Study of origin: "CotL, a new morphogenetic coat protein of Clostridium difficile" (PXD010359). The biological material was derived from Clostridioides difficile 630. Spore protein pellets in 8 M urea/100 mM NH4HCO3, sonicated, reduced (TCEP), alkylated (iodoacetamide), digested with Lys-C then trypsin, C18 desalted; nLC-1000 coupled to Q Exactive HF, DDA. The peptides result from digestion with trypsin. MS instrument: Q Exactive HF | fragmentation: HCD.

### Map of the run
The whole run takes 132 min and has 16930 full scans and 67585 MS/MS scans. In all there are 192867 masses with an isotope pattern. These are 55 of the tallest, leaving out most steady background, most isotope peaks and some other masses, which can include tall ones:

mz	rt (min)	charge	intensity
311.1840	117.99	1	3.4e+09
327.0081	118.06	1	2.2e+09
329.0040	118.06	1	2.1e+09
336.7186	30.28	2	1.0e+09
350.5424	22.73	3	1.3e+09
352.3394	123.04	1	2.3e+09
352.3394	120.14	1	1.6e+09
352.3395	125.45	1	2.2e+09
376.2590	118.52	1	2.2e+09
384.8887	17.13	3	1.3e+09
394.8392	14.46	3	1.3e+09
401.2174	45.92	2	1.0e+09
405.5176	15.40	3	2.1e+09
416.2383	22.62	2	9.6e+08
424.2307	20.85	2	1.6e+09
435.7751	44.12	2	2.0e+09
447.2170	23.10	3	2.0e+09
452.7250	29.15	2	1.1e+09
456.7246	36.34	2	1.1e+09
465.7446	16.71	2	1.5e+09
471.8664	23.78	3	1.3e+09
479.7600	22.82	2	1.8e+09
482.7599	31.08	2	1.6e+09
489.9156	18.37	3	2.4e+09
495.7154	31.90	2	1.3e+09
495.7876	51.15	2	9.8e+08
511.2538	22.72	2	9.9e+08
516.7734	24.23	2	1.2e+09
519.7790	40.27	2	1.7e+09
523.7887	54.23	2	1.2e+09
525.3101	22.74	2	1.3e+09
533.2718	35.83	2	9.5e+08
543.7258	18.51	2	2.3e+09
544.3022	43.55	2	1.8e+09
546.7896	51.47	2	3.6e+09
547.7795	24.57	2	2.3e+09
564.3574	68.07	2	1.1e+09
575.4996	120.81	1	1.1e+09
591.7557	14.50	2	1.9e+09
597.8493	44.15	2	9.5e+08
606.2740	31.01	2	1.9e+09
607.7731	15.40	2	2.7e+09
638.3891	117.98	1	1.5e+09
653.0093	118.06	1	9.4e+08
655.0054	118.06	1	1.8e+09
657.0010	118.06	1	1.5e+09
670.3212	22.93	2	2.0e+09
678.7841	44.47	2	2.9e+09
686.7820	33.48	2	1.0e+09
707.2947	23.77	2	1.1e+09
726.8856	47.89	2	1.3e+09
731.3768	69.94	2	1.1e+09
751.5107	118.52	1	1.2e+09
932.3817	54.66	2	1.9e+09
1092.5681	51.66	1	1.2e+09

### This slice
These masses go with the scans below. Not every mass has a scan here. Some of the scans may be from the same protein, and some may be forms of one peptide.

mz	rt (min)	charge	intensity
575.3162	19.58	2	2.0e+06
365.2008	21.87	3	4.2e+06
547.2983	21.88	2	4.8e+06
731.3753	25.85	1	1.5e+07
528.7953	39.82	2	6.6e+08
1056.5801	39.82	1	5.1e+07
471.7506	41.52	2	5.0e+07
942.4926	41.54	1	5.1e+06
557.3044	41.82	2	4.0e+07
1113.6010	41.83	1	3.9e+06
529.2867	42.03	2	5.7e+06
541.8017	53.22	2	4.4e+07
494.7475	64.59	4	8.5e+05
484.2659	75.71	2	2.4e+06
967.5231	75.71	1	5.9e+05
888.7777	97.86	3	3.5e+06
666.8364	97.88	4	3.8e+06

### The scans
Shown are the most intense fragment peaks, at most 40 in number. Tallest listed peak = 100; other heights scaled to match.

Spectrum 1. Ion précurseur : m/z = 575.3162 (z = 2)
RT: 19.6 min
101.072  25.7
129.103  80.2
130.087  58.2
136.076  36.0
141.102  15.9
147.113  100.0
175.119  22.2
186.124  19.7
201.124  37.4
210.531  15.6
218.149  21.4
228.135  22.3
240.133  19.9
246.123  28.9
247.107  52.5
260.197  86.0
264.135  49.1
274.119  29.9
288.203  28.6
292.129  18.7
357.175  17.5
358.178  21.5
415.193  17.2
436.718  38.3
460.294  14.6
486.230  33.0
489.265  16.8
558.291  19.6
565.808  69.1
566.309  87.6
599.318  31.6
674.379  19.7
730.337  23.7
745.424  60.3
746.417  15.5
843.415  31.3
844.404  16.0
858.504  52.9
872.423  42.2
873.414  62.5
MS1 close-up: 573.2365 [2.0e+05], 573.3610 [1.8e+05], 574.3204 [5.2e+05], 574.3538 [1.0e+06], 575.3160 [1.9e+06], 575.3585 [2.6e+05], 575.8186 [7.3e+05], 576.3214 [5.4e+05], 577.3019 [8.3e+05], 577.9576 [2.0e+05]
Peptide: QYIAK[Carbamidomethyl]NDIK
Posterior probability: 90%
Protein: Pyruvate:ferredoxin oxidoreductase (pfo, Q183B6)
Annotation: a1 at 101.072, y1-H2O at 129.103, y1-NH3 at 130.087, immonium Y at 136.076, y1 at 147.113, y2 at 260.197, a2 at 264.135, b2-H2O at 274.119, b2 at 292.129, internal-K[Carbamidomethyl]ND at 415.193, b7-H2O++ at 436.718, internal-AK[Carbamidomethyl]ND at 486.230, y4 at 489.265, precursor-H2O++ at 566.309, y5 at 674.379, y6 at 745.424, y7 at 858.504, b7-H2O at 872.423, b7-NH3 at 873.414

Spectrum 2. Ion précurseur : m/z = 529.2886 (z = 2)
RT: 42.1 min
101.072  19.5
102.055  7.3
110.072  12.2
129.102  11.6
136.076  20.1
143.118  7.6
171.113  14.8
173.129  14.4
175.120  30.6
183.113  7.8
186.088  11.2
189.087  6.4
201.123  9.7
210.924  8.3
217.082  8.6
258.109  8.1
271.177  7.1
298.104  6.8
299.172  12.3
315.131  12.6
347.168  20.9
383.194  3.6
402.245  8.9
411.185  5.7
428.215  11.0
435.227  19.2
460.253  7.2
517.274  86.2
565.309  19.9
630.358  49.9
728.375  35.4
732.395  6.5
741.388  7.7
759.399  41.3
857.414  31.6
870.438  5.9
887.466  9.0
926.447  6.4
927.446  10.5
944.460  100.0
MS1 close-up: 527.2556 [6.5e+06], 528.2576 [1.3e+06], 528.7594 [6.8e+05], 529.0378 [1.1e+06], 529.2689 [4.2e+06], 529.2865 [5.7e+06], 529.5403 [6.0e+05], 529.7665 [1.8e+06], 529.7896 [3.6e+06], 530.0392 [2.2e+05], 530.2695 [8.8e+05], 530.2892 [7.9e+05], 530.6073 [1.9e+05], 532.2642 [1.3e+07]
Peptide: LGQEIGLGN[Deamidated]R
Posterior probability: 90%
Protein: Pyruvate:ferredoxin oxidoreductase (pfo, Q183B6)
Annotation: immonium Q at 101.072, immonium E at 102.055, a2 at 143.118, b2 at 171.113, y1 at 175.120, internal-GQ at 186.088, internal-QE at 258.109, a3 at 271.177, b3 at 299.172, internal-GQE at 315.131, y3 at 347.168, b4-NH3 at 411.185, b4 at 428.215, y8-H2O++ at 435.227, y4 at 460.253, y5 at 517.274, y6 at 630.358, y7-H2O at 741.388, y7 at 759.399, y8-NH3 at 870.438, y8 at 887.466

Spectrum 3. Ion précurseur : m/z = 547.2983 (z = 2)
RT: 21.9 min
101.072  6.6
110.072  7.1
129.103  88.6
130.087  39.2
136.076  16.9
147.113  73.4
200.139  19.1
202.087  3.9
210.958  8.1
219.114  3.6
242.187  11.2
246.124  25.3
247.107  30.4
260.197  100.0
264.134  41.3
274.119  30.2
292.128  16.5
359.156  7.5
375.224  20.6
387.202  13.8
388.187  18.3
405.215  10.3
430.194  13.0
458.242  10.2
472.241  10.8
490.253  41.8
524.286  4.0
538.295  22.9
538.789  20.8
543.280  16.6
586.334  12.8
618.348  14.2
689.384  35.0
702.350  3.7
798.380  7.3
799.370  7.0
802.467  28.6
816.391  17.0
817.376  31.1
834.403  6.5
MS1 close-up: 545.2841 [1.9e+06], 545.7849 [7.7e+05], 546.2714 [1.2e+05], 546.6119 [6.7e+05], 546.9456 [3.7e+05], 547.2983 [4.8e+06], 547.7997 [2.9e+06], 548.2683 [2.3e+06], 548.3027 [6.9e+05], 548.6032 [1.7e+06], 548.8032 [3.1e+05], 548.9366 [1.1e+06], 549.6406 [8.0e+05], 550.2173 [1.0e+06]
Compared with scan 1, the neutral mass is about 56.04 Da lighter. The peaks in common include scan 1's b2, y1 and y2. Shifted by that mass: that scan's y5 to 618.348, y6 to 689.384, y7 to 802.467.
Peptide: QYIAKN[Deamidated]DIK
Posterior probability: 99%
Protein: Pyruvate:ferredoxin oxidoreductase (pfo, Q183B6)
Annotation: a1 at 101.072, y1-H2O at 129.103, y1-NH3 at 130.087, immonium Y at 136.076, y1 at 147.113, internal-AK at 200.139, y2-H2O at 242.187, y2 at 260.197, a2 at 264.134, b2-H2O at 274.119, b2 at 292.128, internal-KN[Deamidated]D at 359.156, y3 at 375.224, b3-H2O at 387.202, b3-NH3 at 388.187, b3 at 405.215, internal-AKN[Deamidated]D at 430.194, b4-H2O at 458.242, y4-H2O at 472.241, y4 at 490.253, precursor-H2O++ at 538.295, precursor-NH3++ at 538.789, b5-H2O at 586.334, y5 at 618.348, y6 at 689.384, b6-NH3 at 702.350, y7 at 802.467, b7-H2O at 816.391, b7-NH3 at 817.376, b7 at 834.403

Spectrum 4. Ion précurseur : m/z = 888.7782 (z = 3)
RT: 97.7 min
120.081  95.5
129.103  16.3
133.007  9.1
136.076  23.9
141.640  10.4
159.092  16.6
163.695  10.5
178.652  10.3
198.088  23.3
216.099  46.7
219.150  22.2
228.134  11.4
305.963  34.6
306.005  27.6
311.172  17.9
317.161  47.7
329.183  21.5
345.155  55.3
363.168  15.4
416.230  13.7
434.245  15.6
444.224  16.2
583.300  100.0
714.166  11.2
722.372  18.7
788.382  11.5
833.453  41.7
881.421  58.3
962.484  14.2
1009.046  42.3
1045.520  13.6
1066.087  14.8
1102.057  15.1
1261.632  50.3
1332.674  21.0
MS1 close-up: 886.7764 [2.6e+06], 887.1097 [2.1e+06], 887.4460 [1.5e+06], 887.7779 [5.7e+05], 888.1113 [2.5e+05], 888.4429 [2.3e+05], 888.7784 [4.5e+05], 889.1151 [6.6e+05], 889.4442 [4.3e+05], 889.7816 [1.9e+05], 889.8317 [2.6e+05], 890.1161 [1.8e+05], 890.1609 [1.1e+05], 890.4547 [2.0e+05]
Peptide: GGTFVLNTIWDQAGLEEHLPAHMK
Posterior probability: 90%
Protein: Pyruvate:ferredoxin oxidoreductase (pfo, Q183B6)
Annotation: immonium F at 120.081, y1-H2O at 129.103, immonium W at 159.092, b3-H2O at 198.088, b3 at 216.099, internal-LN at 228.134, internal-LNT-H2O at 311.172, internal-LNT at 329.183, b4-H2O at 345.155, b4 at 363.168, b5-H2O at 444.224, y5 at 583.300, y14++ at 788.382, y7 at 833.453, y15++ at 881.421, y8 at 962.484, y18++ at 1045.520, y19++ at 1102.057, y11 at 1261.632, b12 at 1332.674

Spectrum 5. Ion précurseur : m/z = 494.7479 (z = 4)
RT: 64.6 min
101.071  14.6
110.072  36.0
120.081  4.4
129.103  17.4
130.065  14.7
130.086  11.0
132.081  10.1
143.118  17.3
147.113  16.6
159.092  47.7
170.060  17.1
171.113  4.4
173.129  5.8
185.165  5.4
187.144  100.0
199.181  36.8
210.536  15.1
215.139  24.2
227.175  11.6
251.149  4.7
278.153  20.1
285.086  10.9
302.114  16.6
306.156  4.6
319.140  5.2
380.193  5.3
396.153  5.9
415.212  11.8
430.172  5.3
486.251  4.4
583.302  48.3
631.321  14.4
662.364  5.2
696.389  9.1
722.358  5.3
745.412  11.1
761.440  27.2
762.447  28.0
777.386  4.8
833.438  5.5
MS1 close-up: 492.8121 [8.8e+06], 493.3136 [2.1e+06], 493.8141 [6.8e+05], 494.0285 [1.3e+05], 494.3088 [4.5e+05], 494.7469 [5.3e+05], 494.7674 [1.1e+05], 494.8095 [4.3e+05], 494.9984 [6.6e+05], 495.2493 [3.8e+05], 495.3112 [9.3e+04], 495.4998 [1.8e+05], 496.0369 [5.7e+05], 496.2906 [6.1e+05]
Peptide: TIWDQAGLEEHLPAHMK
Posterior probability: 99%
Protein: Pyruvate:ferredoxin oxidoreductase (pfo, Q183B6)
Annotation: immonium Q at 101.071, immonium H at 110.072, y1-H2O at 129.103, y1-NH3 at 130.086, internal-GL-CO at 143.118, y1 at 147.113, immonium W at 159.092, internal-GL at 171.113, a2 at 187.144, b2 at 215.139, internal-HL at 251.149, y2 at 278.153, internal-WD at 302.114, internal-PAH at 306.156, internal-EHL at 380.193, internal-EEH at 396.153, y3 at 415.212, internal-WDQ at 430.172, y4 at 486.251, y5 at 583.302, y11++ at 631.321, y6 at 696.389, y13-NH3++ at 722.358, y7 at 833.438

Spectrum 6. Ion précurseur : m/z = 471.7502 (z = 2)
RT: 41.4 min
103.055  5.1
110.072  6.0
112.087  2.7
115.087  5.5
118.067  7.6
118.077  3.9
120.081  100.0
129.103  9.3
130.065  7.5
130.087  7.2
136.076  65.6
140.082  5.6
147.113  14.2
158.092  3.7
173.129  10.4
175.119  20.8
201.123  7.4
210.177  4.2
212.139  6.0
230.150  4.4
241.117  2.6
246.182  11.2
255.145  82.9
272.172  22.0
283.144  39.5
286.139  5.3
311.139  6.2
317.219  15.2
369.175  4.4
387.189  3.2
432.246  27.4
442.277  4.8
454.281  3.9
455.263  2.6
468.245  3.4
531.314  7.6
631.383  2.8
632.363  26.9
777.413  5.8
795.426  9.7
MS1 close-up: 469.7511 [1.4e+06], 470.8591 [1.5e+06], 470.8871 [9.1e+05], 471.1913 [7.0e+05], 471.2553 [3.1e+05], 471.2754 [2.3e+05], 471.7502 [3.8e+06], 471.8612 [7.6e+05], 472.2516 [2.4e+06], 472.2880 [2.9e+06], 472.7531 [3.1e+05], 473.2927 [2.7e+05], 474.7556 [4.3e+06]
Peptide: FYTVN[Deamidated]AVK
Posterior probability: 99%
Protein: Pyruvate:ferredoxin oxidoreductase (pfo, Q183B6)
Annotation: immonium F at 120.081, y1-H2O at 129.103, y1-NH3 at 130.087, immonium Y at 136.076, y1 at 147.113, internal-TV-CO at 173.129, internal-TV at 201.123, y2 at 246.182, a2 at 283.144, internal-VN[Deamidated]A at 286.139, b2 at 311.139, y3 at 317.219, internal-TVN[Deamidated]A at 387.189, y4 at 432.246, y5 at 531.314, y6 at 632.363, y7-H2O at 777.413, y7 at 795.426

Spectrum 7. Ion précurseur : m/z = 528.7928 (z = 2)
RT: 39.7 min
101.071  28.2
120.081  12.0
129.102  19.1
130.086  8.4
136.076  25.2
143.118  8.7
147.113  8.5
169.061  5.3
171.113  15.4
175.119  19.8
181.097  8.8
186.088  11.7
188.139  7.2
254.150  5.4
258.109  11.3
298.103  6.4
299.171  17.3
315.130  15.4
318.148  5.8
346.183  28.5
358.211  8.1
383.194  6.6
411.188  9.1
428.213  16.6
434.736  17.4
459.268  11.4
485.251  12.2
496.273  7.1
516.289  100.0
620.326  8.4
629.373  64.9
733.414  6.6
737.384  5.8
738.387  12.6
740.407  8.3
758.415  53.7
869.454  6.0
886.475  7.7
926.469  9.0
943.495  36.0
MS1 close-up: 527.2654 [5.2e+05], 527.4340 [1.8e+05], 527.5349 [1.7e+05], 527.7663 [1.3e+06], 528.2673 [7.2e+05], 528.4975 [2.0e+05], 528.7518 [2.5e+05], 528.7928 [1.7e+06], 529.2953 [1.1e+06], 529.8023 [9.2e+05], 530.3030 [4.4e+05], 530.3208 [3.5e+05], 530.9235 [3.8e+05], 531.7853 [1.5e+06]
Relative to scan 2, this peptide measures about 0.99 Da lighter. The peaks in common include scan 2's b2, b3, b4 and y1. Shifted by that mass: that scan's y3 to 346.183, y4 to 459.268, y5 to 516.289, y6 to 629.373, y7 to 758.415.
Peptide: LGQEIGLGNR
Posterior probability: 99%
Protein: Pyruvate:ferredoxin oxidoreductase (pfo, Q183B6)
Annotation: immonium Q at 101.071, a2 at 143.118, b2 at 171.113, y1 at 175.119, internal-GQ at 186.088, internal-QE at 258.109, b3 at 299.171, internal-GQE at 315.130, y3 at 346.183, b4-NH3 at 411.188, b4 at 428.213, y8-H2O++ at 434.736, y4 at 459.268, y5 at 516.289, y6 at 629.373, y7-H2O at 740.407, y7 at 758.415, y8-NH3 at 869.454, y8 at 886.475, y9-NH3 at 926.469, y9 at 943.495

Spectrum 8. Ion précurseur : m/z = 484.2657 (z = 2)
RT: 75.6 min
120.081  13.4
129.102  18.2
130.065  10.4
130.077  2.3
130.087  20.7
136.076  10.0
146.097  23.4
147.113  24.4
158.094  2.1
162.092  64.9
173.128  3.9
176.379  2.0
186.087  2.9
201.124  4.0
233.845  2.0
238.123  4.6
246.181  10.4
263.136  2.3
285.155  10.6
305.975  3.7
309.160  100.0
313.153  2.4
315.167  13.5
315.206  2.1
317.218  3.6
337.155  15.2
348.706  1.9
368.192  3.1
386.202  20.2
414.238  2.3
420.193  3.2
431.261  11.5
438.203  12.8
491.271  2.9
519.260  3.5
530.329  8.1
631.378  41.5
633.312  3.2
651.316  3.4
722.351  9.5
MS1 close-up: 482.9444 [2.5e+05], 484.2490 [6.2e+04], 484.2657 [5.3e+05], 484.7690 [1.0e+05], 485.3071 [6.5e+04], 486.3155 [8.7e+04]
Relative to scan 6, the neutral mass is about 25.03 Da heavier. The peaks in common include that scan's y1, y2 and y3.
Peptide: [Delta:H(2)C(2)]-FYTVNAVK
Posterior probability: 85%
Protein: Pyruvate:ferredoxin oxidoreductase (pfo, Q183B6)
Annotation: immonium F at 120.081, y1-H2O at 129.102, y1-NH3 at 130.087, immonium Y at 136.076, a1 at 146.097, y1 at 147.113, internal-NA-CO at 158.094, internal-TV-CO at 173.128, internal-NA at 186.087, internal-TV at 201.124, y2 at 246.181, internal-VNA at 285.155, a2 at 309.160, internal-TVN at 315.167, y3 at 317.218, b2 at 337.155, internal-TVNA at 386.202, y4-NH3 at 414.238, b3-H2O at 420.193, y4 at 431.261, b3 at 438.203, b4-H2O at 519.260, y5 at 530.329, y6 at 631.378, b5 at 651.316, b6 at 722.351

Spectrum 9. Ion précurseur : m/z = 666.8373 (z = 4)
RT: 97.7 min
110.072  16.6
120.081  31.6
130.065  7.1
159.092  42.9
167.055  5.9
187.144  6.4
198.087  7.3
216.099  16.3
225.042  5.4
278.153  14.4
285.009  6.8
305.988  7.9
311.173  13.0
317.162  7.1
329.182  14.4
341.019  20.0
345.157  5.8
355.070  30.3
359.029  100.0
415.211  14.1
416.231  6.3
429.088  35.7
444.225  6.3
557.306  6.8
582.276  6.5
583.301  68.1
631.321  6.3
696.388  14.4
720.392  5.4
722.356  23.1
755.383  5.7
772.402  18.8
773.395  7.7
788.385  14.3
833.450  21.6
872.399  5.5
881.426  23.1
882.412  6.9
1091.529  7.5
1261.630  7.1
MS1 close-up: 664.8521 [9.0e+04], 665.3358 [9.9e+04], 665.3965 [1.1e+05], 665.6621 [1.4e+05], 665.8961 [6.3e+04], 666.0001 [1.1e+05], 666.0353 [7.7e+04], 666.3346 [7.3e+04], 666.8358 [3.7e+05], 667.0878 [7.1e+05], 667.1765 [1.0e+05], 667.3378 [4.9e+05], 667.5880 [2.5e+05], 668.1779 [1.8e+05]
The same neutral mass as scan 4, at another charge and at about the same time. The peaks in common include that scan's b3, y5, y7, y11, y14++ and y15++.
Peptide: GGTFVLNTIWDQAGLEEHLPAHMK
Posterior probability: 90%
Protein: Pyruvate:ferredoxin oxidoreductase (pfo, Q183B6)
Annotation: immonium H at 110.072, immonium F at 120.081, immonium W at 159.092, b3-H2O at 198.087, b3 at 216.099, y2 at 278.153, internal-LNT-H2O at 311.173, internal-LNT at 329.182, b4-H2O at 345.157, y3 at 415.211, b5-H2O at 444.225, b6-H2O at 557.306, y5 at 583.301, y11++ at 631.321, y6 at 696.388, y13-NH3++ at 722.356, b8-H2O at 772.402, b8-NH3 at 773.395, y14++ at 788.385, y7 at 833.450, y15++ at 881.426, y9 at 1091.529, y11 at 1261.630

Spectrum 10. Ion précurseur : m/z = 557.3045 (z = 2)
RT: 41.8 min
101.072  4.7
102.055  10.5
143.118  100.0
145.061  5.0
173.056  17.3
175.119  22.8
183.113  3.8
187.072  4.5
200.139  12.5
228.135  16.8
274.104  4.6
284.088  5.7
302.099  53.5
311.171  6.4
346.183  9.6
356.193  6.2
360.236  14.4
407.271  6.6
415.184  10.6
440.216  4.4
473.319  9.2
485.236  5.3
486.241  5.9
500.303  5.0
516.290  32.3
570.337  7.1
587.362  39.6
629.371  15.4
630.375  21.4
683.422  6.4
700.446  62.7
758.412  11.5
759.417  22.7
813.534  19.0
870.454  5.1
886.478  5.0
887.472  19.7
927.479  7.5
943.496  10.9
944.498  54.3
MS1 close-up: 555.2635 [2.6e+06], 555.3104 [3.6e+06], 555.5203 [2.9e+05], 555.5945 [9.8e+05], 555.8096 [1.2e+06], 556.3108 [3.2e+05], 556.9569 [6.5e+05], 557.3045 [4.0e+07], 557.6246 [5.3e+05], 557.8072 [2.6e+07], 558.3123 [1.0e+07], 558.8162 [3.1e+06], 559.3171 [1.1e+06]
Against scan 7, the neutral mass is about 57.02 Da heavier. Recurring here: scan 7's y1, y3, y5, y6, y7, y8 and y9. Moved by the same mass: scan 7's b2 to 228.135, b3 to 356.193, b4 to 485.236.
Peptide: [Carbamidomethyl]-LGQEIGLGNR
Posterior probability: 85%
Protein: Pyruvate:ferredoxin oxidoreductase (pfo, Q183B6)
Annotation: immonium Q at 101.072, immonium E at 102.055, a1 at 143.118, y1 at 175.119, a2 at 200.139, b2 at 228.135, y3 at 346.183, b3 at 356.193, b4 at 485.236, y5 at 516.290, y6 at 629.371, y7 at 758.412, y8 at 886.478, y9 at 943.496

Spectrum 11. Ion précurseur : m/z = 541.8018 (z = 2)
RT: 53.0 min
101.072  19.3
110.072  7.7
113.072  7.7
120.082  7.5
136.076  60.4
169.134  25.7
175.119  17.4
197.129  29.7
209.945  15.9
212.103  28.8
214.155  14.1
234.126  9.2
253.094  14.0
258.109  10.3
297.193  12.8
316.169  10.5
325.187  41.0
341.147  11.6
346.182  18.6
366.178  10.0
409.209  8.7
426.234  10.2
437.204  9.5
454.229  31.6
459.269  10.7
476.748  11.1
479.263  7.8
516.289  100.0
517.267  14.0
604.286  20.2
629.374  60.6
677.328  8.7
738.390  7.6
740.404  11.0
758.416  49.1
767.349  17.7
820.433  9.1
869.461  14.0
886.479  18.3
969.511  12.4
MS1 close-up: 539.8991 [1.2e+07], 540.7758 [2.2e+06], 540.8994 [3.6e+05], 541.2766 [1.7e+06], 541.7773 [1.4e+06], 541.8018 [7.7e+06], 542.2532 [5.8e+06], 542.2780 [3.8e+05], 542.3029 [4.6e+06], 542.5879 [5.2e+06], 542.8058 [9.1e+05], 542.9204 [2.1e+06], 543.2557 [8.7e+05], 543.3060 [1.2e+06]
Compared with scan 7, this peptide measures about 26.02 Da heavier. The peaks in common include that scan's y1, y3, y4, y5, y6, y7 and y8. Moved by the same mass: scan 7's b2 to 197.129, b3 to 325.187, b4 to 454.229.
Peptide: [Delta:H(2)C(2)]-LGQEIGLGNR
Posterior probability: 75%
Protein: Pyruvate:ferredoxin oxidoreductase (pfo, Q183B6), if the peptide is right
Annotation: immonium Q at 101.072, a2 at 169.134, y1 at 175.119, b2 at 197.129, internal-QE at 258.109, a3 at 297.193, b3 at 325.187, y3 at 346.182, a4 at 426.234, b4-NH3 at 437.204, b4 at 454.229, y4 at 459.269, y5 at 516.289, y6 at 629.374, y7-H2O at 740.404, y7 at 758.416, y8 at 886.479

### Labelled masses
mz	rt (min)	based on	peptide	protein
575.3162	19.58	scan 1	QYIAK[Carbamidomethyl]NDIK	pfo
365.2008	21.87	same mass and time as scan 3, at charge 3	QYIAKN[Deamidated]DIK	pfo
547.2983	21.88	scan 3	QYIAKN[Deamidated]DIK	pfo
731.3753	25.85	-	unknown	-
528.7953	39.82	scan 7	LGQEIGLGNR	pfo
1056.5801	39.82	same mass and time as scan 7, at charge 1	LGQEIGLGNR	pfo
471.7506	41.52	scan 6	FYTVN[Deamidated]AVK	pfo
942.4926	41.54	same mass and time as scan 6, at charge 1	FYTVN[Deamidated]AVK	pfo
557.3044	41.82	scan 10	[Carbamidomethyl]-LGQEIGLGNR	pfo
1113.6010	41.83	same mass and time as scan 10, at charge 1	[Carbamidomethyl]-LGQEIGLGNR	pfo
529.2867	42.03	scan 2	LGQEIGLGN[Deamidated]R	pfo
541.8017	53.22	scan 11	[Delta:H(2)C(2)]-LGQEIGLGNR (uncertain)	pfo, if the peptide is right
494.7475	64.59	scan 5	TIWDQAGLEEHLPAHMK	pfo
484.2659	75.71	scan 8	[Delta:H(2)C(2)]-FYTVNAVK	pfo
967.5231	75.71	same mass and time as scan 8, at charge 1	[Delta:H(2)C(2)]-FYTVNAVK	pfo
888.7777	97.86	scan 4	GGTFVLNTIWDQAGLEEHLPAHMK	pfo
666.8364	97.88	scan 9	GGTFVLNTIWDQAGLEEHLPAHMK	pfo

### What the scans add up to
- Scans 1, 2, 3, 4, 5, 6, 7, 8, 9 and 10: 5 peptides of Pyruvate:ferredoxin oxidoreductase (pfo, Q183B6). These scans cover residues 506-556 of its 1179 residues. Scan 11 may belong here too.